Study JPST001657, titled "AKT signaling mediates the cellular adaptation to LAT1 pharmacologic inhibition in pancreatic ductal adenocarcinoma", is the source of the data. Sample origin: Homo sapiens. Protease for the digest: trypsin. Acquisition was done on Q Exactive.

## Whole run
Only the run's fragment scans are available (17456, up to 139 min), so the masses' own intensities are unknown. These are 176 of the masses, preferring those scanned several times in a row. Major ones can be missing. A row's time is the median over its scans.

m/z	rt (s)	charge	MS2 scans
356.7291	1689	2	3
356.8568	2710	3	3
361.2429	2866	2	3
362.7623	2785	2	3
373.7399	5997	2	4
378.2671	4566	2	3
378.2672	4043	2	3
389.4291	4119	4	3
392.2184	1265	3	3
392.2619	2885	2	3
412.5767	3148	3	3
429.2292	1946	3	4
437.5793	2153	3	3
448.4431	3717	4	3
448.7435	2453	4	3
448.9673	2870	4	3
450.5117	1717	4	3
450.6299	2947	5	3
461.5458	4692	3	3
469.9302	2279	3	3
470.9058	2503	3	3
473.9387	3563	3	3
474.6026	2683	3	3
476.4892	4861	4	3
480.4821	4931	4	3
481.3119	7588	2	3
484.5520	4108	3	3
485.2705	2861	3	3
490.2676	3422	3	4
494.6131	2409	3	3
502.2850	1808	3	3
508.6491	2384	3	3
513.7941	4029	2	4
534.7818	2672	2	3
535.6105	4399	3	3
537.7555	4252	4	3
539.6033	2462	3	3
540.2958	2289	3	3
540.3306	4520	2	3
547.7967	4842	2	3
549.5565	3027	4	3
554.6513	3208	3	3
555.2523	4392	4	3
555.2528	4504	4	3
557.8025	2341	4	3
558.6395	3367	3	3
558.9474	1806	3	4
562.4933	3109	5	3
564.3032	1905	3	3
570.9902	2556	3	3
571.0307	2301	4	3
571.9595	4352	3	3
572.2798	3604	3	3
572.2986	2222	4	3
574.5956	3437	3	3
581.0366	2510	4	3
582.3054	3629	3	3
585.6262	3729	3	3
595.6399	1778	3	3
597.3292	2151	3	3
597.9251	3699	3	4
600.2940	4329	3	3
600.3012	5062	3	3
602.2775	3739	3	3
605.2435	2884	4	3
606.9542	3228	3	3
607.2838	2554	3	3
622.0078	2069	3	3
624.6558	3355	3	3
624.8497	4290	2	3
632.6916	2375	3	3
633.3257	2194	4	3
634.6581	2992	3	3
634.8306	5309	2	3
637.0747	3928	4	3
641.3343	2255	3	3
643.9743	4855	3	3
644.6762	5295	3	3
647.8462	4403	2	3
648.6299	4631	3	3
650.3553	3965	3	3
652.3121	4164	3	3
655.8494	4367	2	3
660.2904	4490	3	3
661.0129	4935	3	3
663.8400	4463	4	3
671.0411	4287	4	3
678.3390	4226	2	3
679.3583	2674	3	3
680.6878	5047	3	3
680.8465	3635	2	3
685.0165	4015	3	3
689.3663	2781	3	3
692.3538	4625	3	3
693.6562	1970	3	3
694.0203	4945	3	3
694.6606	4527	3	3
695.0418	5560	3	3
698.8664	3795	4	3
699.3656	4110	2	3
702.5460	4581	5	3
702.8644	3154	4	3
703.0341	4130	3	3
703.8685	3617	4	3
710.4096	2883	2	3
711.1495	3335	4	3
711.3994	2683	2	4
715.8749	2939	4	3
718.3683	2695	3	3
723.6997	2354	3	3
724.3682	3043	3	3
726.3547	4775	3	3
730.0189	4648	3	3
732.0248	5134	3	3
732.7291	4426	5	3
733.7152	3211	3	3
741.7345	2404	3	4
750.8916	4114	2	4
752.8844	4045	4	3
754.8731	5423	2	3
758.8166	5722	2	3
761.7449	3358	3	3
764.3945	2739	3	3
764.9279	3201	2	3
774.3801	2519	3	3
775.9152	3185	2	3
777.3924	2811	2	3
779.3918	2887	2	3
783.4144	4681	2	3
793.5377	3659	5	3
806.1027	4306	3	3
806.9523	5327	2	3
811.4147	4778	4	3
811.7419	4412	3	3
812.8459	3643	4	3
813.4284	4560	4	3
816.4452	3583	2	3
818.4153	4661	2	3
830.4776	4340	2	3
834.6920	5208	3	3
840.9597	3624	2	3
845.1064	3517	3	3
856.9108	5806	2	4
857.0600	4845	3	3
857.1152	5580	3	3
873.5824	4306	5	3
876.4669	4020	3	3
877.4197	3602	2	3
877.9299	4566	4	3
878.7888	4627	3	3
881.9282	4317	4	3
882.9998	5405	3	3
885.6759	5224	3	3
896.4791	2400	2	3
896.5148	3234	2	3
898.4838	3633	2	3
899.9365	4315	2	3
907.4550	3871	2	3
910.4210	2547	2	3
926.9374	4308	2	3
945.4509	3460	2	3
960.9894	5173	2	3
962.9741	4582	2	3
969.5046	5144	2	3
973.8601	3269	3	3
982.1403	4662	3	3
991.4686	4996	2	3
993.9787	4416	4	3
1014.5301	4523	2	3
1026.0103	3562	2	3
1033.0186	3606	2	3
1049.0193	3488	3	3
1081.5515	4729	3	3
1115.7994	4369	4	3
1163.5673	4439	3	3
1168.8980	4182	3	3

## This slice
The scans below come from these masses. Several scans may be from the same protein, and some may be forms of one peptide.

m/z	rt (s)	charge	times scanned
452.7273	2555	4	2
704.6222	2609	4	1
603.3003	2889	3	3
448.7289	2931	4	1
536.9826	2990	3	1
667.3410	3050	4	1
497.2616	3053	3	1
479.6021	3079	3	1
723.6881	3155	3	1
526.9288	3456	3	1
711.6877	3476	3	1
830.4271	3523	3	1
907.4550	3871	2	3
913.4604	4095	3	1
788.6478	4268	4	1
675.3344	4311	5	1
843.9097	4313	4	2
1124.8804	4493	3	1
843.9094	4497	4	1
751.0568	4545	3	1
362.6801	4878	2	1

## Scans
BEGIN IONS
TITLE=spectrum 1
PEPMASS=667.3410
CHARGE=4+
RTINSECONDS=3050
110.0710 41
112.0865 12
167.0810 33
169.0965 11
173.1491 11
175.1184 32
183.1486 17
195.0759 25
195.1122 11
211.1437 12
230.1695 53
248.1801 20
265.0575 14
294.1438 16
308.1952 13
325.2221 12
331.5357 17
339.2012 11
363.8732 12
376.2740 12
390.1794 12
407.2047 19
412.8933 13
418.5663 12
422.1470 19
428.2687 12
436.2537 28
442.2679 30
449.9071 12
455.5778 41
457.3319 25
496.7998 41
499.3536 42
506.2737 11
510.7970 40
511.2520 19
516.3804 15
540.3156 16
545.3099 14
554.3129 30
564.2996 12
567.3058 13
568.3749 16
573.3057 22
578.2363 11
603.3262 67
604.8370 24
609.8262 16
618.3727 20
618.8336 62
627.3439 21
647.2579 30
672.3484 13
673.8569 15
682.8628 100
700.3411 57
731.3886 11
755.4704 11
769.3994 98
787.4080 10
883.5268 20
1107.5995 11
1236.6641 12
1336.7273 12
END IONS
Match: [TMT6plex]-RLQQQHSEQPPLQPS[Phospho]PVMTR
Confidence: firm, 99%
Protein: Torsin-1A-interacting protein 1 (TOR1AIP1, Q5JTV8)
Assignments: 175.1184 -> y1 | 407.2047 -> y3 | 506.2737 -> y4 | 603.3262 -> y5 | 499.3536 -> b2 | 755.4704 -> b4 | 883.5268 -> b5 | 442.2679 -> b5 2+ | 510.7970 -> b6 2+ | 554.3129 -> b7 2+ | 1236.6641 -> b8 | 618.8336 -> b8 2+ | 412.8933 -> b8 3+ | 682.8628 -> b9 2+ | 455.5778 -> b9 3+ | 731.3886 -> b10 2+ | 390.1794 -> y3-NH3 | 672.3484 -> y6-H3PO4 | 769.3994 -> y7-H3PO4 | 1107.5995 -> y10-H3PO4 | 545.3099 -> b7-H2O 2+ | 609.8262 -> b8-H2O 2+ | 673.8569 -> b9-H2O 2+ | 183.1486 -> int(PL-CO) | 195.1122 -> int(PP) | 211.1437 -> int(PL) | 265.0575 -> int(PS[Phospho]) | 308.1952 -> int(PPL) | 339.2012 -> int(PLQ) | 436.2537 -> int(QPPL) | 110.0710 -> imm. H | 112.0865 -> imm. R-NH3 | 230.1695 -> intact tag

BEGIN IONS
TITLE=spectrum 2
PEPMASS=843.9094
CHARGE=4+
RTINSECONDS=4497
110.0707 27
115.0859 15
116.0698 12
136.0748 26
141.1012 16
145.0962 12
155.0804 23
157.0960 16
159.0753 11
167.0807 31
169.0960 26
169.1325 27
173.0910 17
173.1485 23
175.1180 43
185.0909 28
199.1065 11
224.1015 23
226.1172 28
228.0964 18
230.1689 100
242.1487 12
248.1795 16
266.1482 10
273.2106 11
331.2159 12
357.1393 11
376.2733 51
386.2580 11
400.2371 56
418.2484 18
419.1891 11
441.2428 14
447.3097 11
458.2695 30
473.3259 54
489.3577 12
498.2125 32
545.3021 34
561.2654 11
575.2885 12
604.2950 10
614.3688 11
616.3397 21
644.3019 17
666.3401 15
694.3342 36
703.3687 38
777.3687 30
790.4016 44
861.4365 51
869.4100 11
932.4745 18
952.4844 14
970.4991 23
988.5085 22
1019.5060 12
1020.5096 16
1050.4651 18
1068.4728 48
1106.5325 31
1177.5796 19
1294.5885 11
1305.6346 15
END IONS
Match: [TMT6plex]-TS[Phospho]PVTASDPAGPSYAAATLQASSAASSASPVSR
Confidence: good, 90%
Other contenders: [TMT6plex]-TSPVT[Phospho]ASDPAGPSYAAATLQASSAASSASPVSR (speculative, 5%)
The site of the modification is ambiguous.
Protein: DNA repair protein XRCC1 (XRCC1, P18887)
Assignments (first sequence): 175.1180 -> y1 | 458.2695 -> y4 | 545.3021 -> y5 | 616.3397 -> y6 | 703.3687 -> y7 | 790.4016 -> y8 | 861.4365 -> y9 | 932.4745 -> y10 | 1019.5060 -> y11 | 1106.5325 -> y12 | 1177.5796 -> y13 | 1305.6346 -> y14 | 331.2159 -> b1 | 498.2125 -> b2 | 694.3342 -> b4 | 1068.4728 -> b8 | 441.2428 -> y4-NH3 | 400.2371 -> b2-H3PO4 | 777.3687 -> b5-H2O | 970.4991 -> b8-H3PO4 | 1050.4651 -> b8-H2O | 666.3401 -> a4 | 141.1012 -> int(PA-CO) | 145.0962 -> int(TA-CO) | 155.0804 -> int(GP) | 157.0960 -> int(PS-CO) | 159.0753 -> int(AS) | 167.0807 -> int(PS-H2O) | 169.0960 -> int(PA) | 173.0910 -> int(TA) | 185.0909 -> int(PS) | 226.1172 -> int(PAG) | 242.1487 -> int(LQ) | 419.1891 -> int(PSYA) | 561.2654 -> int(PSYAAA) | 136.0748 -> imm. Y | 230.1689 -> intact tag

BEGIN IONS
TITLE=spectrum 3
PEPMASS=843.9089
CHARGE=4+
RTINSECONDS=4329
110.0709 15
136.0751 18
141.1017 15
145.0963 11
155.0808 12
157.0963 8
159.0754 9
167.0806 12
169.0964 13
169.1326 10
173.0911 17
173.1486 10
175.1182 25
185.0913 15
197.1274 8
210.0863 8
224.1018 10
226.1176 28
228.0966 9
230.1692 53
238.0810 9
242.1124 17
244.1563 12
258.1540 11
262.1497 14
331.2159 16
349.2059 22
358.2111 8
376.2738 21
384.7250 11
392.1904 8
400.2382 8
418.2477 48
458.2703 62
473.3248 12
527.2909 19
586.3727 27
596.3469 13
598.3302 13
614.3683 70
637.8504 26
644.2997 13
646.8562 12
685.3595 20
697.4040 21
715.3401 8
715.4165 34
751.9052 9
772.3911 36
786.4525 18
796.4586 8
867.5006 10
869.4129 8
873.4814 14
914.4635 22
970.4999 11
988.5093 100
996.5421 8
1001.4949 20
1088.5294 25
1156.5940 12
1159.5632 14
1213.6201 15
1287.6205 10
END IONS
Same precursor as scan 2, but 3 min earlier. A modification may sit on another residue here, which would move the fragments between the two sites. Shared peaks include scan 2's b1, y1 and y4.
Match: [TMT6plex]-TSPVTASDPAGPSYAAATLQASSAASSAS[Phospho]PVSR
Confidence: firm, 99%
Protein: DNA repair protein XRCC1 (XRCC1, P18887)
Assignments: 175.1182 -> y1 | 262.1497 -> y2 | 458.2703 -> y4 | 331.2159 -> b1 | 418.2477 -> b2 | 614.3683 -> b4 | 715.4165 -> b5 | 786.4525 -> b6 | 873.4814 -> b7 | 988.5093 -> b8 | 1156.5940 -> b10 | 1213.6201 -> b11 | 527.2909 -> y5-H3PO4 | 598.3302 -> y6-H3PO4 | 685.3595 -> y7-H3PO4 | 772.3911 -> y8-H3PO4 | 914.4635 -> y10-H3PO4 | 1001.4949 -> y11-H3PO4 | 1088.5294 -> y12-H3PO4 | 1159.5632 -> y13-H3PO4 | 1287.6205 -> y14-H3PO4 | 400.2382 -> b2-H2O | 697.4040 -> b5-H2O | 970.4999 -> b8-H2O | 586.3727 -> a4 | 141.1017 -> int(PA-CO) | 145.0963 -> int(TA-CO) | 155.0808 -> int(GP) | 157.0963 -> int(SP-CO) | 159.0754 -> int(AS) | 167.0806 -> int(SP-H2O) | 169.0964 -> int(PA) | 169.1326 -> int(PV-CO) | 173.0911 -> int(TA) | 185.0913 -> int(SP) | 197.1274 -> int(PV) | 224.1018 -> int(GPS-H2O) | 226.1176 -> int(PAG) | 242.1124 -> int(GPS) | 136.0751 -> imm. Y | 230.1692 -> intact tag

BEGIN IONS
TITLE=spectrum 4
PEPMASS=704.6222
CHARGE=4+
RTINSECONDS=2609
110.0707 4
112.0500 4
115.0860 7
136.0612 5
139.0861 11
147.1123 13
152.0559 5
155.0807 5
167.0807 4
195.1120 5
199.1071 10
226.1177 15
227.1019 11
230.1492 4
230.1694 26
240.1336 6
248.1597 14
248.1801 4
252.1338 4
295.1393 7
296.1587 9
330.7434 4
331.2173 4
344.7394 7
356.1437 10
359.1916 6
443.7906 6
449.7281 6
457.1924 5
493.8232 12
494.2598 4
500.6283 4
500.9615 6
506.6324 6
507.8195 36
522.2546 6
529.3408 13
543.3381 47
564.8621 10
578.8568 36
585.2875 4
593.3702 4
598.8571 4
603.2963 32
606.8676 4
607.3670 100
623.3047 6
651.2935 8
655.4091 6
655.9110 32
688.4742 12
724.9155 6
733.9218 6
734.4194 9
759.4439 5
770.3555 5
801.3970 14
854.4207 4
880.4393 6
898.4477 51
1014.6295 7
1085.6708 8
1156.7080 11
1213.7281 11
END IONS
Match: [TMT6plex]-TK[TMT6plex]PTQAAGPSSPQK[TMT6plex]PPT[Phospho]PEE
Confidence: tentative, 60%
Other contenders: [TMT6plex]-TK[TMT6plex]PTQAAGPSS[Phospho]PQK[TMT6plex]PPTPEE (speculative, 20%)
The site of the modification is ambiguous.
Protein: DNA repair protein XRCC1 (XRCC1, P18887), if the peptide is right
Assignments (first sequence): 331.2173 -> b1 | 688.4742 -> b2 | 344.7394 -> b2 2+ | 443.7906 -> b4 2+ | 1014.6295 -> b5 | 507.8195 -> b5 2+ | 1085.6708 -> b6 | 543.3381 -> b6 2+ | 1156.7080 -> b7 | 578.8568 -> b7 2+ | 1213.7281 -> b8 | 607.3670 -> b8 2+ | 356.1437 -> y3-H2O | 457.1924 -> y4-H3PO4 | 651.2935 -> y6-H3PO4 | 598.8571 -> b8-NH3 2+ | 733.9218 -> b11-H2O 2+ | 734.4194 -> b11-NH3 2+ | 155.0807 -> int(GP) | 195.1120 -> int(PP) | 199.1071 -> int(PT) | 226.1177 -> int(PQ) | 227.1019 -> int(PE) | 230.1694 -> intact tag

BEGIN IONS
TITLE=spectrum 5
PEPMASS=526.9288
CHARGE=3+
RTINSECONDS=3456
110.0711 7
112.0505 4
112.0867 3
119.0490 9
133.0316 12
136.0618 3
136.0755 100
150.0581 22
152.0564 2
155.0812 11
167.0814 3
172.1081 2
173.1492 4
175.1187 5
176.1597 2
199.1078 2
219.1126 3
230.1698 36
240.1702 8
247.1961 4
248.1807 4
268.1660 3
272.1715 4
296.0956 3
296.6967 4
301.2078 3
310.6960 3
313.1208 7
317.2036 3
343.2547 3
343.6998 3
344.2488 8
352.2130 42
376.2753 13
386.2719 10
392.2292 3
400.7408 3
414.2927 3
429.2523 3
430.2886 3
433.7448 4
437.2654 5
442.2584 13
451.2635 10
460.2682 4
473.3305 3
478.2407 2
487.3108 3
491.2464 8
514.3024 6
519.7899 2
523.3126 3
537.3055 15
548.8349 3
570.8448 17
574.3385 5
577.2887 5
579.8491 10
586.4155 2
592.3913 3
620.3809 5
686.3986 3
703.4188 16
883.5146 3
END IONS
Match: [TMT6plex]-RPHT[Phospho]PTPGIYM
Confidence: good, 95%
Protein: Transformer-2 protein homolog beta (TRA2B, P62995)
Assignments: 150.0581 -> y1 | 313.1208 -> y2 | 386.2719 -> b1 | 620.3809 -> b3 | 310.6960 -> b3 2+ | 577.2887 -> b8 2+ | 703.4188 -> b4-H3PO4 | 352.2130 -> b4-H3PO4 2+ | 400.7408 -> b5-H3PO4 2+ | 451.2635 -> b6-H3PO4 2+ | 491.2464 -> b6-H2O 2+ | 592.3913 -> a3 | 155.0812 -> int(PG) | 199.1078 -> int(PT) | 268.1660 -> int(PGI) | 110.0711 -> imm. H | 112.0867 -> imm. R-NH3 | 136.0755 -> imm. Y | 230.1698 -> intact tag

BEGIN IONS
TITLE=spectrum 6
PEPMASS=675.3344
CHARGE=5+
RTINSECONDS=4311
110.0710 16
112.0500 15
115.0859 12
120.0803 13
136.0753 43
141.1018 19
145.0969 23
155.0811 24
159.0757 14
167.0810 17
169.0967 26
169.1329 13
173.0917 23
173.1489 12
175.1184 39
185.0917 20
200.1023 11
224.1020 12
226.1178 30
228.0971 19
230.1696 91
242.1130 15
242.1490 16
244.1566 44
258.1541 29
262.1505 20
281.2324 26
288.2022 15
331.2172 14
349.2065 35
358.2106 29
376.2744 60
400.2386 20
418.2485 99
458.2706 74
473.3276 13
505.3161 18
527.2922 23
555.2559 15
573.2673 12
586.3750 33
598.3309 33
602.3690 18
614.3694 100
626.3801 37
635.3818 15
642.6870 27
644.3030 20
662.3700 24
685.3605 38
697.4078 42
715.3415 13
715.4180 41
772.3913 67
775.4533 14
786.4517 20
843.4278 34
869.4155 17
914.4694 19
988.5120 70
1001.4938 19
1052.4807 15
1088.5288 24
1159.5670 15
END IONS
Same neutral mass as scan 2, in a different charge state, but 3 min earlier. A modification may sit on another residue here, which would move the fragments between the two sites. Shared peaks include that scan's b1, y1 and y4.
Match: [TMT6plex]-TSPVTASDPAGPSYAAATLQASSAASSAS[Phospho]PVSR
Confidence: good, 90%
Protein: DNA repair protein XRCC1 (XRCC1, P18887)
Assignments: 175.1184 -> y1 | 262.1505 -> y2 | 458.2706 -> y4 | 331.2172 -> b1 | 418.2485 -> b2 | 614.3694 -> b4 | 715.4180 -> b5 | 786.4517 -> b6 | 988.5120 -> b8 | 527.2922 -> y5-H3PO4 | 598.3309 -> y6-H3PO4 | 685.3605 -> y7-H3PO4 | 772.3913 -> y8-H3PO4 | 843.4278 -> y9-H3PO4 | 914.4694 -> y10-H3PO4 | 1001.4938 -> y11-H3PO4 | 1088.5288 -> y12-H3PO4 | 1159.5670 -> y13-H3PO4 | 400.2386 -> b2-H2O | 697.4078 -> b5-H2O | 586.3750 -> a4 | 141.1018 -> int(PA-CO) | 145.0969 -> int(TA-CO) | 155.0811 -> int(GP) | 159.0757 -> int(AS) | 167.0810 -> int(SP-H2O) | 169.0967 -> int(PA) | 173.0917 -> int(TA) | 185.0917 -> int(SP) | 200.1023 -> int(QA) | 224.1020 -> int(GPS-H2O) | 226.1178 -> int(PAG) | 242.1130 -> int(GPS) | 242.1490 -> int(LQ) | 573.2673 -> int(PAGPSY) | 136.0753 -> imm. Y | 230.1696 -> intact tag

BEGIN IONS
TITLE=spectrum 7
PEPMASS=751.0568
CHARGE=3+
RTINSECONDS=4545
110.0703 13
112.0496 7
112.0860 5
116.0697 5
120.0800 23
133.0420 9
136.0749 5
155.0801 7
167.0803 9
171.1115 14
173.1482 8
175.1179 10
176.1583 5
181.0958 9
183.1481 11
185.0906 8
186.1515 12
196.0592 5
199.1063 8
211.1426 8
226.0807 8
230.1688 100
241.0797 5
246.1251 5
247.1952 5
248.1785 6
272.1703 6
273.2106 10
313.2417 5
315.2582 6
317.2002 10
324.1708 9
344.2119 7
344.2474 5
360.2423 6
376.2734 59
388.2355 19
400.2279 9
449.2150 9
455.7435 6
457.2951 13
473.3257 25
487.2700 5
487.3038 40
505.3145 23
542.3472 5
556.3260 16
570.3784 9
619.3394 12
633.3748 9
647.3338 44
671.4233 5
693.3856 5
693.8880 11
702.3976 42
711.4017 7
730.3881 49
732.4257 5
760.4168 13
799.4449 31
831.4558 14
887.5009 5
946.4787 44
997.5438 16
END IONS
Match: [TMT6plex]-SAVC[Carbamidomethyl]IADPLPTPS[Phospho]QEK[TMT6plex]
Confidence: firm, 98%
Protein: Ribonucleases P/MRP protein subunit POP1 (POP1, Q99575)
Assignments: 376.2734 -> y1 | 505.3145 -> y2 | 633.3748 -> y3 | 449.2150 -> y5 2+ | 317.2002 -> b1 | 388.2355 -> b2 | 487.3038 -> b3 | 647.3338 -> b4 | 760.4168 -> b5 | 831.4558 -> b6 | 946.4787 -> b7 | 702.3976 -> y4-H3PO4 | 799.4449 -> y5-H3PO4 | 400.2279 -> y5-H3PO4 2+ | 997.5438 -> y7-H3PO4 | 360.2423 -> a2 | 619.3394 -> a4 | 732.4257 -> a5 | 171.1115 -> int(AV) | 181.0958 -> int(PT-H2O) | 183.1481 -> int(PL-CO) | 199.1063 -> int(PT) | 211.1426 -> int(PL) | 133.0420 -> imm. C(cam) | 230.1688 -> intact tag

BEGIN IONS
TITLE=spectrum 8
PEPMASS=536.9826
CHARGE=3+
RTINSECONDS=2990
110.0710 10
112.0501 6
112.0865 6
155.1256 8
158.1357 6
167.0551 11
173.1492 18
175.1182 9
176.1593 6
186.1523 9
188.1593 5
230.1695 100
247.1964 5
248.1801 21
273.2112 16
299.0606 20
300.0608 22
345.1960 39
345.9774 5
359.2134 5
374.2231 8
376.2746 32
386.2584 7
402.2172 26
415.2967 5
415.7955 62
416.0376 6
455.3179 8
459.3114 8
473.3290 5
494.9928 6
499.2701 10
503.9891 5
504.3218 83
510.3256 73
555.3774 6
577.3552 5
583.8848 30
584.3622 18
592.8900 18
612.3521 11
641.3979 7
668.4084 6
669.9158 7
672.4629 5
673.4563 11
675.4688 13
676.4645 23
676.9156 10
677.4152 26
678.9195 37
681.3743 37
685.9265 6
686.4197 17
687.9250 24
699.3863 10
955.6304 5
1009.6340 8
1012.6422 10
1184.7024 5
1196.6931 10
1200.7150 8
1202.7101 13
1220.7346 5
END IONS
Match: [TMT6plex]-DGPIS[Phospho]PK[TMT6plex]K[TMT6plex]
Confidence: firm, 99%
Protein: PH-interacting protein (PHIP, Q8WWQ0)
Assignments: 376.2746 -> y1 | 415.7955 -> y3 2+ | 345.1960 -> b1 | 402.2172 -> b2 | 499.2701 -> b3 | 612.3521 -> b4 | 555.3774 -> y6-H3PO4 2+ | 583.8848 -> y7-H3PO4 2+ | 681.3743 -> b5-H3PO4 | 374.2231 -> a2 | 584.3622 -> a4 | 504.3218 -> parent-H3PO4 3+ | 230.1695 -> intact tag

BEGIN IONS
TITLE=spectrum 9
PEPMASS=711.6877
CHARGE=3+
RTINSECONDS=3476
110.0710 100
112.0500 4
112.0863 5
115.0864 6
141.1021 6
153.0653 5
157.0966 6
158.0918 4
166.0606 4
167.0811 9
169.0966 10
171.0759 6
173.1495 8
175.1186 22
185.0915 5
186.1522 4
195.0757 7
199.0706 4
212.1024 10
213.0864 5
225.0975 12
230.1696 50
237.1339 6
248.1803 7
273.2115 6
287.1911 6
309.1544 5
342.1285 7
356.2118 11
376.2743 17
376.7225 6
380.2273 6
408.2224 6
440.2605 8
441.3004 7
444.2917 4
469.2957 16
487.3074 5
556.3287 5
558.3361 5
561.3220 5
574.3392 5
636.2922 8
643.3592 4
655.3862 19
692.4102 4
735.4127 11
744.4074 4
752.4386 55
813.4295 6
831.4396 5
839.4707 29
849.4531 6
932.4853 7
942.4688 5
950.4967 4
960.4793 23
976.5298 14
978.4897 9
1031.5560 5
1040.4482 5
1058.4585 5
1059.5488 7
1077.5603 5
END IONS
Match: [TMT6plex]-GSISS[Phospho]TSEVHSPPNVGLR
Confidence: tentative, 45%
Other contenders: [TMT6plex]-GS[Phospho]ISSTSEVHSPPNVGLR (speculative, 20%); [TMT6plex]-GSISST[Phospho]SEVHSPPNVGLR (speculative, 20%); [TMT6plex]-GSISSTS[Phospho]EVHSPPNVGLR (speculative, 5%)
The site of the modification is ambiguous.
Protein: PH-interacting protein (PHIP, Q8WWQ0)
Assignments (first sequence): 175.1186 -> y1 | 444.2917 -> y4 | 558.3361 -> y5 | 655.3862 -> y6 | 752.4386 -> y7 | 376.7225 -> y7 2+ | 839.4707 -> y8 | 976.5298 -> y9 | 287.1911 -> b1 | 487.3074 -> b3 | 574.3392 -> b4 | 1058.4585 -> b8 | 158.0918 -> y1-NH3 | 735.4127 -> y7-NH3 | 356.2118 -> b2-H2O | 469.2957 -> b3-H2O | 556.3287 -> b4-H2O | 643.3592 -> b5-H3PO4 | 744.4074 -> b6-H3PO4 | 831.4396 -> b7-H3PO4 | 960.4793 -> b8-H3PO4 | 1040.4482 -> b8-H2O | 1059.5488 -> b9-H3PO4 | 157.0966 -> int(VG) | 167.0811 -> int(SP-H2O) | 185.0915 -> int(SP) | 212.1024 -> int(PN) | 225.0975 -> int(HS) | 237.1339 -> int(VH) | 309.1544 -> int(PPN) | 408.2224 -> int(PPNV) | 110.0710 -> imm. H | 112.0863 -> imm. R-NH3 | 230.1696 -> intact tag

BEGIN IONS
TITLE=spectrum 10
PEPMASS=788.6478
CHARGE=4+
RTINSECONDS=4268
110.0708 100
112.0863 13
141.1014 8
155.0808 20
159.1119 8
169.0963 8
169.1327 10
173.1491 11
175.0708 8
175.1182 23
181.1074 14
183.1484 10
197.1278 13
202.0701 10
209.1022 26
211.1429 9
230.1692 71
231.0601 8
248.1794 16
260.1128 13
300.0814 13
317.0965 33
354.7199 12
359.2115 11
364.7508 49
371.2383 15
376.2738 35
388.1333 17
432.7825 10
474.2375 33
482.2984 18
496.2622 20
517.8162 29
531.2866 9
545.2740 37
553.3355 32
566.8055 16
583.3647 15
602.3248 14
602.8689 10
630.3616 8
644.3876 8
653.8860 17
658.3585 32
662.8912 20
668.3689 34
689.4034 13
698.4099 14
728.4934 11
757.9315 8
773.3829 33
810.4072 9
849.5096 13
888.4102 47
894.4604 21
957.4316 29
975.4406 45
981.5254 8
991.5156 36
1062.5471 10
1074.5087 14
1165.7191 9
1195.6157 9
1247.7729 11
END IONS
Match: [TMT6plex]-EDALDDNVSSSSVHDSPLASS[Phospho]PVRK[TMT6plex] isolated at M+1
Confidence: tentative, 60%
Other contenders: [TMT6plex]-EDALDDNVSSSSVHDSPLAS[Phospho]SPVRK[TMT6plex] isolated at M+1 (speculative, 15%)
The site of the modification is ambiguous.
Protein: RANBP2-like and GRIP domain-containing protein 1 (RGPD1, P0DJD0) (or a close relative), if the peptide is right
Assignments (first sequence): 376.2738 -> y1 | 728.4934 -> y4 | 364.7508 -> y4 2+ | 359.2115 -> b1 | 474.2375 -> b2 | 545.2740 -> b3 | 658.3585 -> b4 | 773.3829 -> b5 | 888.4102 -> b6 | 1165.7191 -> y9-H3PO4 | 583.3647 -> y9-H3PO4 2+ | 630.3616 -> a4 | 110.0708 -> imm. H | 112.0863 -> imm. R-NH3 | 230.1692 -> intact tag

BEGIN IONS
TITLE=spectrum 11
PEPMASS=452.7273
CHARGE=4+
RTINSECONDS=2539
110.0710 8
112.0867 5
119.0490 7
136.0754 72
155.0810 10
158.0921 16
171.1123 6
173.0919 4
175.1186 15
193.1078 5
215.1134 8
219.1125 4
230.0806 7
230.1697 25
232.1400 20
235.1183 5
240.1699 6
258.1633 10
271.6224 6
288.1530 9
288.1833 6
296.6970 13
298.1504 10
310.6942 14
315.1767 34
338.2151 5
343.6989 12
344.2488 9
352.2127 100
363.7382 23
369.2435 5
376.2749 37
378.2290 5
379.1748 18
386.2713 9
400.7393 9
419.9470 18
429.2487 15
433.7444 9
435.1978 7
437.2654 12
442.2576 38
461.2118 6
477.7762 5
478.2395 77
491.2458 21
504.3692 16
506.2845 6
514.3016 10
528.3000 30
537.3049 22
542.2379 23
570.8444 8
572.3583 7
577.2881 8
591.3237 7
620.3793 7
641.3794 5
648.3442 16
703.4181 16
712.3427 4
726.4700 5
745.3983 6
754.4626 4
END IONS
Relative to scan 5, the neutral mass is about 229.12 Da heavier. The peaks in common include that scan's b1, b3, b3 2+ and b8 2+. Shifted by that mass: scan 5's y1 to 379.1748 (y3 here), y2 to 542.2379 (y4 here).
Match: [TMT6plex]-RPHT[Phospho]PTPGIYM[Oxidation]GR
Confidence: firm, 99%
Protein: Transformer-2 protein homolog beta (TRA2B, P62995)
Assignments: 175.1186 -> y1 | 232.1400 -> y2 | 379.1748 -> y3 | 542.2379 -> y4 | 271.6224 -> y4 2+ | 712.3427 -> y6 | 386.2713 -> b1 | 620.3793 -> b3 | 310.6942 -> b3 2+ | 577.2881 -> b8 2+ | 158.0921 -> y1-NH3 | 215.1134 -> y2-NH3 | 315.1767 -> y3-CH4SO | 478.2395 -> y4-CH4SO | 591.3237 -> y5-CH4SO | 648.3442 -> y6-CH4SO | 745.3983 -> y7-CH4SO | 703.4181 -> b4-H3PO4 | 352.2127 -> b4-H3PO4 2+ | 400.7393 -> b5-H3PO4 2+ | 491.2458 -> b6-H2O 2+ | 528.3000 -> b8-H3PO4 2+ | 155.0810 -> int(PG) | 171.1123 -> int(GI) | 235.1183 -> int(PH) | 110.0710 -> imm. H | 112.0867 -> imm. R-NH3 | 136.0754 -> imm. Y | 230.1697 -> intact tag

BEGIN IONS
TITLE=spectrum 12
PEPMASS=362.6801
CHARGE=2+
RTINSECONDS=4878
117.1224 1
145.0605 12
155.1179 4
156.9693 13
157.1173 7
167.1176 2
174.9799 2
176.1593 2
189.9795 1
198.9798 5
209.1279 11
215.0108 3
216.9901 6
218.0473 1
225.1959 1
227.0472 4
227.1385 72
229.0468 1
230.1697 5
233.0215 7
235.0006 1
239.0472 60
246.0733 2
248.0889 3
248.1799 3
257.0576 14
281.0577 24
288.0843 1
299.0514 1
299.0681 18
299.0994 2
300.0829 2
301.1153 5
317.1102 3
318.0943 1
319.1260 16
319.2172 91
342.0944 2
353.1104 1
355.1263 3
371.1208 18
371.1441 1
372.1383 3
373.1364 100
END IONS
Match: not identified

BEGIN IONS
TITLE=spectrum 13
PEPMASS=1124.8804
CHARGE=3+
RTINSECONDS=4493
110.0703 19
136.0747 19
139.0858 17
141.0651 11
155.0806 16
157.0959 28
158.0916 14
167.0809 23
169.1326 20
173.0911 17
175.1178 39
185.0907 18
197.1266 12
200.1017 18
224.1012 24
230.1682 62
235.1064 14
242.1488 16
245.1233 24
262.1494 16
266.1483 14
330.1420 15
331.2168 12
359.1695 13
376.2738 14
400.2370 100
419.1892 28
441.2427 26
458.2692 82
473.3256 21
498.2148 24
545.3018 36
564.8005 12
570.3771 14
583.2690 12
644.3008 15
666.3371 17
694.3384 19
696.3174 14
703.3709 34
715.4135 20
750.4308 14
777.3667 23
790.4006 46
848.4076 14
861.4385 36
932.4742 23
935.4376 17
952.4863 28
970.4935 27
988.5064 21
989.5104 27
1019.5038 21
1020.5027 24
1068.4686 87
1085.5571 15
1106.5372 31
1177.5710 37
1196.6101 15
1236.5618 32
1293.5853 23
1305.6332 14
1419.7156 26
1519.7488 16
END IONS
Same neutral mass as scan 2, in a different charge state and at about the same time. Recurring here: that scan's y7, y8, y9, y10, y11, y12, y13 and y14.
Match: [TMT6plex]-TS[Phospho]PVTASDPAGPSYAAATLQASSAASSASPVSR
Confidence: firm, 98%
Protein: DNA repair protein XRCC1 (XRCC1, P18887)
Assignments: 175.1178 -> y1 | 262.1494 -> y2 | 458.2692 -> y4 | 545.3018 -> y5 | 703.3709 -> y7 | 790.4006 -> y8 | 861.4385 -> y9 | 932.4742 -> y10 | 1019.5038 -> y11 | 1106.5372 -> y12 | 1177.5710 -> y13 | 1305.6332 -> y14 | 1519.7488 -> y16 | 331.2168 -> b1 | 498.2148 -> b2 | 694.3384 -> b4 | 1068.4686 -> b8 | 1236.5618 -> b10 | 1293.5853 -> b11 | 158.0916 -> y1-NH3 | 245.1233 -> y2-NH3 | 441.2427 -> y4-NH3 | 400.2370 -> b2-H3PO4 | 777.3667 -> b5-H2O | 848.4076 -> b6-H2O | 935.4376 -> b7-H2O | 970.4935 -> b8-H3PO4 | 666.3371 -> a4 | 155.0806 -> int(GP) | 157.0959 -> int(PS-CO) | 167.0809 -> int(PS-H2O) | 169.1326 -> int(PV-CO) | 173.0911 -> int(TA) | 185.0907 -> int(PS) | 197.1266 -> int(PV) | 200.1017 -> int(QA) | 235.1064 -> int(YA) | 242.1488 -> int(LQ) | 419.1892 -> int(PSYA) | 136.0747 -> imm. Y | 230.1682 -> intact tag | 1020.5027 -> y11 isotope

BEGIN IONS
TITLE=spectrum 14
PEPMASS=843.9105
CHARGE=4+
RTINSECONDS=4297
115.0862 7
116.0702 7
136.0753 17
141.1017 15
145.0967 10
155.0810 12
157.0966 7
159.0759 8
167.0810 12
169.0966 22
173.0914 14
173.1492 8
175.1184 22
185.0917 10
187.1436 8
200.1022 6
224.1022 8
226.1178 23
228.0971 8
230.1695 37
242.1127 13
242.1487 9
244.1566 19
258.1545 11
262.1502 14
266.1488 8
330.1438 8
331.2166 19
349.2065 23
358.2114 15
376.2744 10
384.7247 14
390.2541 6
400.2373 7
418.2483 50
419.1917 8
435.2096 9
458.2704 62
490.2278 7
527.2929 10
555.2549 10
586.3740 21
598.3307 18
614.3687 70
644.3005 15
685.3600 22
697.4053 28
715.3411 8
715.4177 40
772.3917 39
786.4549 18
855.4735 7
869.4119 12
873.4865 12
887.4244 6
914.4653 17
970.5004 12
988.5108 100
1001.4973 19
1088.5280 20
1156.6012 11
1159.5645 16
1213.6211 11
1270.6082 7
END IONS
The same precursor as scan 2, but 3 min earlier. A modification may sit on another residue here, which would move the fragments between the two sites. Shared peaks include scan 2's b1, y1 and y4.
Match: [TMT6plex]-TSPVTASDPAGPSYAAATLQASSAASSAS[Phospho]PVSR
Confidence: firm, 99%
Protein: DNA repair protein XRCC1 (XRCC1, P18887)
Assignments: 175.1184 -> y1 | 262.1502 -> y2 | 458.2704 -> y4 | 331.2166 -> b1 | 418.2483 -> b2 | 614.3687 -> b4 | 715.4177 -> b5 | 786.4549 -> b6 | 873.4865 -> b7 | 988.5108 -> b8 | 1156.6012 -> b10 | 1213.6211 -> b11 | 527.2929 -> y5-H3PO4 | 598.3307 -> y6-H3PO4 | 685.3600 -> y7-H3PO4 | 772.3917 -> y8-H3PO4 | 914.4653 -> y10-H3PO4 | 1001.4973 -> y11-H3PO4 | 1088.5280 -> y12-H3PO4 | 1159.5645 -> y13-H3PO4 | 400.2373 -> b2-H2O | 697.4053 -> b5-H2O | 855.4735 -> b7-H2O | 970.5004 -> b8-H2O | 390.2541 -> a2 | 586.3740 -> a4 | 141.1017 -> int(PA-CO) | 145.0967 -> int(TA-CO) | 155.0810 -> int(GP) | 157.0966 -> int(SP-CO) | 159.0759 -> int(AS) | 167.0810 -> int(SP-H2O) | 169.0966 -> int(PA) | 173.0914 -> int(TA) | 185.0917 -> int(SP) | 200.1022 -> int(QA) | 224.1022 -> int(GPS-H2O) | 226.1178 -> int(PAG) | 242.1127 -> int(GPS) | 242.1487 -> int(LQ) | 419.1917 -> int(PSYA) | 490.2278 -> int(PSYAA) | 136.0753 -> imm. Y | 230.1695 -> intact tag

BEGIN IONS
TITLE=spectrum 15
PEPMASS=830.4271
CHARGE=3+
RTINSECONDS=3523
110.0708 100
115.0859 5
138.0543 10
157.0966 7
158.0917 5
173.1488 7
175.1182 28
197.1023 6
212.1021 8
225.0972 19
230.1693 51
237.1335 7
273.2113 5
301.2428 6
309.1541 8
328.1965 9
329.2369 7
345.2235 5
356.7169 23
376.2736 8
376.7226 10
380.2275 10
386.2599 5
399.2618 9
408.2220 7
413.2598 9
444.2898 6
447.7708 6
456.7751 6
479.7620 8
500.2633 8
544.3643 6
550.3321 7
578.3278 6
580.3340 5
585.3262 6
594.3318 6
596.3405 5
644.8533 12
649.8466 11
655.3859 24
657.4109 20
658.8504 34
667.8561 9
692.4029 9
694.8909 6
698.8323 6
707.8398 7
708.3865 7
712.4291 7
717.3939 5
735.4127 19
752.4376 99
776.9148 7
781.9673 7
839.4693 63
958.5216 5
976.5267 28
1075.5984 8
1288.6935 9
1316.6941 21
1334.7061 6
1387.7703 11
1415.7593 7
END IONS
Match: [TMT6plex]-LSRGS[Phospho]ISSTSEVHSPPNVGLR
Confidence: fair, 65%
Other contenders: [TMT6plex]-LS[Phospho]RGSISSTSEVHSPPNVGLR (speculative, 30%)
The site of the modification is ambiguous.
Protein: PH-interacting protein (PHIP, Q8WWQ0)
Assignments (first sequence): 175.1182 -> y1 | 345.2235 -> y3 | 444.2898 -> y4 | 655.3859 -> y6 | 328.1965 -> y6 2+ | 752.4376 -> y7 | 376.7226 -> y7 2+ | 839.4693 -> y8 | 976.5267 -> y9 | 1075.5984 -> y10 | 707.8398 -> b11 2+ | 158.0917 -> y1-NH3 | 735.4127 -> y7-NH3 | 958.5216 -> y9-H2O | 479.7620 -> y9-H2O 2+ | 712.4291 -> b5-H3PO4 | 356.7169 -> b5-H3PO4 2+ | 413.2598 -> b6-H3PO4 2+ | 456.7751 -> b7-H3PO4 2+ | 594.3318 -> b10-H3PO4 2+ | 1316.6941 -> b11-H3PO4 | 658.8504 -> b11-H3PO4 2+ | 698.8323 -> b11-H2O 2+ | 1415.7593 -> b12-H3PO4 | 708.3865 -> b12-H3PO4 2+ | 776.9148 -> b13-H3PO4 2+ | 157.0966 -> int(VG) | 197.1023 -> int(HS-CO) | 212.1021 -> int(PN) | 225.0972 -> int(HS) | 237.1335 -> int(VH) | 309.1541 -> int(PPN) | 408.2220 -> int(PPNV) | 578.3278 -> int(PPNVGL) | 110.0708 -> imm. H | 230.1693 -> intact tag

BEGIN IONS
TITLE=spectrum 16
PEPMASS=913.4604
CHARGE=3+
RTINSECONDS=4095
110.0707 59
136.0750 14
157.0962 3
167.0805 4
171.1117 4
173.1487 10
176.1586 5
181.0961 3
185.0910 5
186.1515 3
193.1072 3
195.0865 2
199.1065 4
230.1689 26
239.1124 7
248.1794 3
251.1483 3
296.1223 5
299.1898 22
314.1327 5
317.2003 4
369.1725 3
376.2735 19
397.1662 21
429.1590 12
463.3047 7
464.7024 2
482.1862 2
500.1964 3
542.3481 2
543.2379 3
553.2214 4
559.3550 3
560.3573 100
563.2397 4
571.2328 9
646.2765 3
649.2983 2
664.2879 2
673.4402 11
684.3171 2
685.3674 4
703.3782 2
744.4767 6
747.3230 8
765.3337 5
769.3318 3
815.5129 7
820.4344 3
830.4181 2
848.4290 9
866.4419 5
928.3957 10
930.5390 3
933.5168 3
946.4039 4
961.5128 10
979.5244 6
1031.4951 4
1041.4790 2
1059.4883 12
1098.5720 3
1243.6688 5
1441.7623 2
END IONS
Match: [TMT6plex]-S[Phospho]PSTTYLHTPTPSEDAAIPSK[TMT6plex]
Confidence: firm, 98%
Protein: Chromatin assembly factor 1 subunit A (CHAF1A, Q13111)
Assignments: 376.2735 -> y1 | 463.3047 -> y2 | 560.3573 -> y3 | 673.4402 -> y4 | 744.4767 -> y5 | 815.5129 -> y6 | 930.5390 -> y7 | 1243.6688 -> y10 | 1441.7623 -> y12 | 397.1662 -> b1 | 946.4039 -> b6 | 1059.4883 -> b7 | 649.2983 -> b9 2+ | 542.3481 -> y3-H2O | 563.2397 -> b3-H2O | 664.2879 -> b4-H2O | 685.3674 -> b5-H3PO4 | 765.3337 -> b5-H2O | 848.4290 -> b6-H3PO4 | 928.3957 -> b6-H2O | 961.5128 -> b7-H3PO4 | 1041.4790 -> b7-H2O | 1098.5720 -> b8-H3PO4 | 369.1725 -> a1 | 1031.4951 -> a7 | 157.0962 -> int(PS-CO) | 167.0805 -> int(PS-H2O) | 171.1117 -> int(TP-CO) | 181.0961 -> int(TP-H2O) | 185.0910 -> int(PS) | 199.1065 -> int(TP) | 239.1124 -> int(HT) | 251.1483 -> int(LH) | 296.1223 -> int(PSE-H2O) | 314.1327 -> int(PSE) | 429.1590 -> int(PSED) | 500.1964 -> int(PSEDA) | 571.2328 -> int(PSEDAA) | 110.0707 -> imm. H | 136.0750 -> imm. Y | 230.1689 -> intact tag

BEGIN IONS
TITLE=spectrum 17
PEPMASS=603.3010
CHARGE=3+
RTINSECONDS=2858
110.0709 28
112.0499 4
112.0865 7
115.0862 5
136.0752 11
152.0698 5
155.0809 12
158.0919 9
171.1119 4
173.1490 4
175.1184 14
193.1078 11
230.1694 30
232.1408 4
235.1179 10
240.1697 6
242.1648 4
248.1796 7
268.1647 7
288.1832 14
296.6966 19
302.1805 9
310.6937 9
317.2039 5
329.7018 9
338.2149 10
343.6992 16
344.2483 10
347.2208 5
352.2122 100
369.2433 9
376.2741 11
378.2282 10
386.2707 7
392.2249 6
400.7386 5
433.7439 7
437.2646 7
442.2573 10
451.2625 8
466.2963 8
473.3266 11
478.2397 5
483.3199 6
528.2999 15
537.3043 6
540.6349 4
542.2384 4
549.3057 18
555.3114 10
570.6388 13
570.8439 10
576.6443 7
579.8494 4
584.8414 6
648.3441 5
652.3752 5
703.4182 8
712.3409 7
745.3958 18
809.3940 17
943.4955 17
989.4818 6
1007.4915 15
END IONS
Same neutral mass as scan 11, in a different charge state, but 5 min later. Shared peaks include that scan's b1, b3 2+, y1, y2, y4 and y6.
Match: [TMT6plex]-RPHT[Phospho]PTPGIYM[Oxidation]GR
Confidence: firm, 99%
Protein: Transformer-2 protein homolog beta (TRA2B, P62995)
Assignments: 175.1184 -> y1 | 232.1408 -> y2 | 542.2384 -> y4 | 712.3409 -> y6 | 809.3940 -> y7 | 1007.4915 -> y9 | 386.2707 -> b1 | 483.3199 -> b2 | 242.1648 -> b2 2+ | 310.6937 -> b3 2+ | 158.0919 -> y1-NH3 | 478.2397 -> y4-CH4SO | 648.3441 -> y6-CH4SO | 745.3958 -> y7-CH4SO | 943.4955 -> y9-CH4SO | 989.4818 -> y9-H2O | 466.2963 -> b2-NH3 | 302.1805 -> b3-NH3 2+ | 703.4182 -> b4-H3PO4 | 352.2122 -> b4-H3PO4 2+ | 400.7386 -> b5-H3PO4 2+ | 451.2625 -> b6-H3PO4 2+ | 528.2999 -> b8-H3PO4 2+ | 584.8414 -> b9-H3PO4 2+ | 570.6388 -> parent-H3PO4 3+ | 155.0809 -> int(PG) | 171.1119 -> int(GI) | 235.1179 -> int(PH) | 268.1647 -> int(PGI) | 110.0709 -> imm. H | 112.0865 -> imm. R-NH3 | 136.0752 -> imm. Y | 230.1694 -> intact tag

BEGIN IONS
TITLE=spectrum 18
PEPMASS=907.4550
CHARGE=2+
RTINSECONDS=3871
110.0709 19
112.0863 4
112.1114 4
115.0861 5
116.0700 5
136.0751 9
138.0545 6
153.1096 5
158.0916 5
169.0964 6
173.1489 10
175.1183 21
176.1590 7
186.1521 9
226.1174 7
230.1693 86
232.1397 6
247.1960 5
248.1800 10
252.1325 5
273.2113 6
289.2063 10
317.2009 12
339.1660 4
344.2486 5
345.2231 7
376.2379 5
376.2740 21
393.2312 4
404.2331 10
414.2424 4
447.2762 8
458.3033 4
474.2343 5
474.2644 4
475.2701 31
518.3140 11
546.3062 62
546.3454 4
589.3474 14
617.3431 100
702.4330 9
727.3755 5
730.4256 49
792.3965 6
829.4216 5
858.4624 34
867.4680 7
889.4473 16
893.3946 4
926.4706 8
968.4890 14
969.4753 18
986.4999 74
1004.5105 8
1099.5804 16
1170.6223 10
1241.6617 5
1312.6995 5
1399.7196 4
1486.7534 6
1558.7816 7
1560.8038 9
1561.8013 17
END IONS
Match: [TMT6plex]-SSAAALPPGS[Phospho]YASLGR
Confidence: tentative, 50%
Other contenders: [TMT6plex]-SSAAALPPGSYAS[Phospho]LGR (tentative, 50%)
The site of the modification is ambiguous.
Protein: CLIP-associating protein 1 (CLASP1, Q7Z460)
Assignments (first sequence): 175.1183 -> y1 | 232.1397 -> y2 | 345.2231 -> y3 | 317.2009 -> b1 | 404.2331 -> b2 | 475.2701 -> b3 | 546.3062 -> b4 | 617.3431 -> b5 | 730.4256 -> b6 | 158.0916 -> y1-NH3 | 414.2424 -> y4-H2O | 792.3965 -> y8-H3PO4 | 889.4473 -> y9-H3PO4 | 986.4999 -> y10-H3PO4 | 1099.5804 -> y11-H3PO4 | 1170.6223 -> y12-H3PO4 | 1241.6617 -> y13-H3PO4 | 1312.6995 -> y14-H3PO4 | 1399.7196 -> y15-H3PO4 | 289.2063 -> a1 | 376.2379 -> a2 | 447.2762 -> a3 | 518.3140 -> a4 | 589.3474 -> a5 | 702.4330 -> a6 | 858.4624 -> parent-H3PO4 2+ | 252.1325 -> int(PPG) | 112.0863 -> imm. R-NH3 | 136.0751 -> imm. Y | 230.1693 -> intact tag

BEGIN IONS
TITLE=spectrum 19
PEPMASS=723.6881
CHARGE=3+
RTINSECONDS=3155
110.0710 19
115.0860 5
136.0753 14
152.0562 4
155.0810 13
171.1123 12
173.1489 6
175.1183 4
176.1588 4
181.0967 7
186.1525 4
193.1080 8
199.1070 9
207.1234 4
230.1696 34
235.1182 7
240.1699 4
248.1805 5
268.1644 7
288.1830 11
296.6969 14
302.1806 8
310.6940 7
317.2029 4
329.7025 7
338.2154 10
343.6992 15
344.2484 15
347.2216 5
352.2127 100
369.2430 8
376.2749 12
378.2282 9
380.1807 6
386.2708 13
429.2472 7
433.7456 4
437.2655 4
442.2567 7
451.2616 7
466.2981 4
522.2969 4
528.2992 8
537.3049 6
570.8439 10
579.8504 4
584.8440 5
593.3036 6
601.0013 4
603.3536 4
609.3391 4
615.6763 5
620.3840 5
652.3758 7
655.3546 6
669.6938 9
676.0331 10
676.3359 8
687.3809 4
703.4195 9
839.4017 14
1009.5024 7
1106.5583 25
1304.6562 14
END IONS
Compared with scan 17, this peptide measures about 361.16 Da heavier. Recurring here: that scan's b1 and b3 2+. Moved by the same mass: scan 17's y2 to 593.3036 (y5 here).
Match: [TMT6plex]-RPHT[Phospho]PTPGIYM[Oxidation]GRPTY
Confidence: firm, 98%
Protein: Transformer-2 protein homolog beta (TRA2B, P62995)
Assignments: 380.1807 -> y3 | 593.3036 -> y5 | 386.2708 -> b1 | 620.3840 -> b3 | 310.6940 -> b3 2+ | 676.3359 -> y6-CH4SO | 839.4017 -> y7-CH4SO | 1009.5024 -> y9-CH4SO | 1106.5583 -> y10-CH4SO | 1304.6562 -> y12-CH4SO | 466.2981 -> b2-NH3 | 603.3536 -> b3-NH3 | 302.1806 -> b3-NH3 2+ | 703.4195 -> b4-H3PO4 | 352.2127 -> b4-H3PO4 2+ | 451.2616 -> b6-H3PO4 2+ | 528.2992 -> b8-H3PO4 2+ | 584.8440 -> b9-H3PO4 2+ | 268.1644 -> int(PGI) | 110.0710 -> imm. H | 136.0753 -> imm. Y | 230.1696 -> intact tag

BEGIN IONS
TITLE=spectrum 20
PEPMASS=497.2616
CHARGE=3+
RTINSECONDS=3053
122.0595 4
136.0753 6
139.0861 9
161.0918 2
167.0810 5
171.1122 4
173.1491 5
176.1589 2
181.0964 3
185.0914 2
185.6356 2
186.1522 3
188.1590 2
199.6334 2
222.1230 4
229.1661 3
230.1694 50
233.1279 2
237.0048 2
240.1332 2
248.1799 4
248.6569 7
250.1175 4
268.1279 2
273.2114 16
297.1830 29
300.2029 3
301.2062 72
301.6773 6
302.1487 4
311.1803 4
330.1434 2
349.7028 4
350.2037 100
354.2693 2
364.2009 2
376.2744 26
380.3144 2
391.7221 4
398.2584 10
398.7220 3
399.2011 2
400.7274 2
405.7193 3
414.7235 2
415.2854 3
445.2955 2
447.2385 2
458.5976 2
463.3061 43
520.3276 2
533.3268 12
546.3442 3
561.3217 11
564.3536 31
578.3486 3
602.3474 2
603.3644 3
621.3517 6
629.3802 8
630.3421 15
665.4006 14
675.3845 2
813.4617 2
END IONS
Match: [TMT6plex]-APYS[Phospho]PTTSK[TMT6plex]
Confidence: firm, 99%
Protein: Deubiquitinating protein VCPIP1 (VCPIP1, Q96JH7)
Assignments: 376.2744 -> y1 | 463.3061 -> y2 | 564.3536 -> y3 | 665.4006 -> y4 | 301.2062 -> b1 | 398.2584 -> b2 | 561.3217 -> b3 | 445.2955 -> y2-H2O | 546.3442 -> y3-H2O | 630.3421 -> b4-H3PO4 | 273.2114 -> a1 | 533.3268 -> a3 | 136.0753 -> imm. Y | 230.1694 -> intact tag

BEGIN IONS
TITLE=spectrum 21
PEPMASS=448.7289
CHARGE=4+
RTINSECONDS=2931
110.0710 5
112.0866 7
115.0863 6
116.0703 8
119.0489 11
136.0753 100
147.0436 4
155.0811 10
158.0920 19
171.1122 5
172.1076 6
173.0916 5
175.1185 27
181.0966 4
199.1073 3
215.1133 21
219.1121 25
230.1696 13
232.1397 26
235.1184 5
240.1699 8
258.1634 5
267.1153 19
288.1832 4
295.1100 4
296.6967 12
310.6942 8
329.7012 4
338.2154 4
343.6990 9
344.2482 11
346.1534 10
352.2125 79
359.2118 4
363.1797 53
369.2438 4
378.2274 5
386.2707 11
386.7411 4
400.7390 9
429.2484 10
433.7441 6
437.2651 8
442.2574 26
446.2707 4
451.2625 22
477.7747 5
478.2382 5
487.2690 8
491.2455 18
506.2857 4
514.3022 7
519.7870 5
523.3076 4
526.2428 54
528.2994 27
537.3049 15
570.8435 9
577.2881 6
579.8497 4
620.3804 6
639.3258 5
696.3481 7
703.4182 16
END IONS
Relative to scan 11, this peptide measures about 15.99 Da lighter. Shared peaks include that scan's b1, b3, b3 2+, b8 2+, y1 and y2. Shifted by that mass: that scan's y3 to 363.1797, y4 to 526.2428, y6 to 696.3481.
Match: [TMT6plex]-RPHT[Phospho]PTPGIYMGR
Confidence: firm, 99%
Protein: Transformer-2 protein homolog beta (TRA2B, P62995)
Assignments: 175.1185 -> y1 | 232.1397 -> y2 | 363.1797 -> y3 | 526.2428 -> y4 | 639.3258 -> y5 | 696.3481 -> y6 | 386.2707 -> b1 | 620.3804 -> b3 | 310.6942 -> b3 2+ | 577.2881 -> b8 2+ | 158.0920 -> y1-NH3 | 215.1133 -> y2-NH3 | 346.1534 -> y3-NH3 | 703.4182 -> b4-H3PO4 | 352.2125 -> b4-H3PO4 2+ | 400.7390 -> b5-H3PO4 2+ | 451.2625 -> b6-H3PO4 2+ | 491.2455 -> b6-H2O 2+ | 528.2994 -> b8-H3PO4 2+ | 155.0811 -> int(PG) | 171.1122 -> int(GI) | 181.0966 -> int(PT-H2O) | 199.1073 -> int(PT) | 235.1184 -> int(PH) | 267.1153 -> int(YM-CO) | 295.1100 -> int(YM) | 110.0710 -> imm. H | 112.0866 -> imm. R-NH3 | 136.0753 -> imm. Y | 230.1696 -> intact tag

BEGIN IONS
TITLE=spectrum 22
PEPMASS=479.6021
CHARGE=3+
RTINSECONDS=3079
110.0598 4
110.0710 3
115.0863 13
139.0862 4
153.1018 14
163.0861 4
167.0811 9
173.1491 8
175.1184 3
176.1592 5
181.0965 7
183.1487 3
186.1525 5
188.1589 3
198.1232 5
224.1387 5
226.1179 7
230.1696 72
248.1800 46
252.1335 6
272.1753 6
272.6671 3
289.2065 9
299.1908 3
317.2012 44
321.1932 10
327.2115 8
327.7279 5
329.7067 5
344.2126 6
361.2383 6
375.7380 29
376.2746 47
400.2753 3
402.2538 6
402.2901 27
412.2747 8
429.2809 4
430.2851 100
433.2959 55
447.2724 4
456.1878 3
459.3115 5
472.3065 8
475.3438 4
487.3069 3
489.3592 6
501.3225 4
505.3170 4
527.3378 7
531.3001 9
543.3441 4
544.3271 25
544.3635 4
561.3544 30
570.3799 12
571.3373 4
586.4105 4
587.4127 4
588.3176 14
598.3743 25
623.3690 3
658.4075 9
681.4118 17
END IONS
Match: [TMT6plex]-SLPAT[Phospho]PQGK[TMT6plex]
Confidence: firm, 99%
Protein: Chromatin assembly factor 1 subunit A (CHAF1A, Q13111)
Assignments: 376.2746 -> y1 | 433.2959 -> y2 | 561.3544 -> y3 | 658.4075 -> y4 | 329.7067 -> y4 2+ | 317.2012 -> b1 | 430.2851 -> b2 | 527.3378 -> b3 | 598.3743 -> b4 | 543.3441 -> y3-H2O | 544.3271 -> y3-NH3 | 272.6671 -> y3-NH3 2+ | 321.1932 -> y4-NH3 2+ | 412.2747 -> b2-H2O | 681.4118 -> b5-H3PO4 | 289.2065 -> a1 | 402.2901 -> a2 | 570.3799 -> a4 | 198.1232 -> int(PQ-CO) | 226.1179 -> int(PQ) | 230.1696 -> intact tag

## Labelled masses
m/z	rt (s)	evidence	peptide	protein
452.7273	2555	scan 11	[TMT6plex]-RPHT[Phospho]PTPGIYM[Oxidation]GR	TRA2B
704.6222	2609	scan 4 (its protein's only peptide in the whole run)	[TMT6plex]-TK[TMT6plex]PTQAAGPSSPQK[TMT6plex]PPT[Phospho]PEE (uncertain)	XRCC1, if the peptide is right (rests on one peptide)
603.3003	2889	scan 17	[TMT6plex]-RPHT[Phospho]PTPGIYM[Oxidation]GR	TRA2B
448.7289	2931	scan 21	[TMT6plex]-RPHT[Phospho]PTPGIYMGR	TRA2B
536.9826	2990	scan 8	[TMT6plex]-DGPIS[Phospho]PK[TMT6plex]K[TMT6plex]	PHIP
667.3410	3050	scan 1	[TMT6plex]-RLQQQHSEQPPLQPS[Phospho]PVMTR	TOR1AIP1
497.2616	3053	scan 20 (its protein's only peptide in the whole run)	[TMT6plex]-APYS[Phospho]PTTSK[TMT6plex]	VCPIP1 (rests on one peptide)
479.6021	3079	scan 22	[TMT6plex]-SLPAT[Phospho]PQGK[TMT6plex]	CHAF1A
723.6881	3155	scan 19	[TMT6plex]-RPHT[Phospho]PTPGIYM[Oxidation]GRPTY	TRA2B
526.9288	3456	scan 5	[TMT6plex]-RPHT[Phospho]PTPGIYM	TRA2B
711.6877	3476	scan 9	[TMT6plex]-GSISS[Phospho]TSEVHSPPNVGLR (site uncertain)	PHIP
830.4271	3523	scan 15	[TMT6plex]-LSRGS[Phospho]ISSTSEVHSPPNVGLR (site uncertain)	PHIP
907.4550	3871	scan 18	[TMT6plex]-SSAAALPPGS[Phospho]YASLGR (site uncertain)	CLASP1
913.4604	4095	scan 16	[TMT6plex]-S[Phospho]PSTTYLHTPTPSEDAAIPSK[TMT6plex]	CHAF1A
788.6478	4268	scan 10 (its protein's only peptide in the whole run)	[TMT6plex]-EDALDDNVSSSSVHDSPLASS[Phospho]PVRK[TMT6plex] isolated at M+1 (uncertain)	RGPD1 (or a close relative), if the peptide is right (rests on one peptide)
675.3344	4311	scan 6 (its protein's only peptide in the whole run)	[TMT6plex]-TSPVTASDPAGPSYAAATLQASSAASSAS[Phospho]PVSR	XRCC1 (rests on one peptide)
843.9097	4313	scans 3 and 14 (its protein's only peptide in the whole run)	[TMT6plex]-TSPVTASDPAGPSYAAATLQASSAASSAS[Phospho]PVSR	XRCC1 (rests on one peptide)
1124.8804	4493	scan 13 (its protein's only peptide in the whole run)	[TMT6plex]-TS[Phospho]PVTASDPAGPSYAAATLQASSAASSASPVSR	XRCC1 (rests on one peptide)
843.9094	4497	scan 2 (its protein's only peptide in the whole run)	[TMT6plex]-TS[Phospho]PVTASDPAGPSYAAATLQASSAASSASPVSR (site uncertain)	XRCC1 (rests on one peptide)
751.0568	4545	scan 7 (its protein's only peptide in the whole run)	[TMT6plex]-SAVC[Carbamidomethyl]IADPLPTPS[Phospho]QEK[TMT6plex]	POP1 (rests on one peptide)
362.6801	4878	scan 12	unknown	-

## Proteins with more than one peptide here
- Scans 5, 11, 17, 19 and 21: 3 peptides of Transformer-2 protein homolog beta (TRA2B, P62995). These scans cover residues 198-213 of its 288 residues.
- Scans 8, 9 and 15: 3 peptides of PH-interacting protein (PHIP, Q8WWQ0). These scans cover residues 670-690 and 907-914 of its 1821 residues.
- Scans 16 and 22: 2 peptides of Chromatin assembly factor 1 subunit A (CHAF1A, Q13111). These scans cover residues 255-263 and 775-795 of its 956 residues.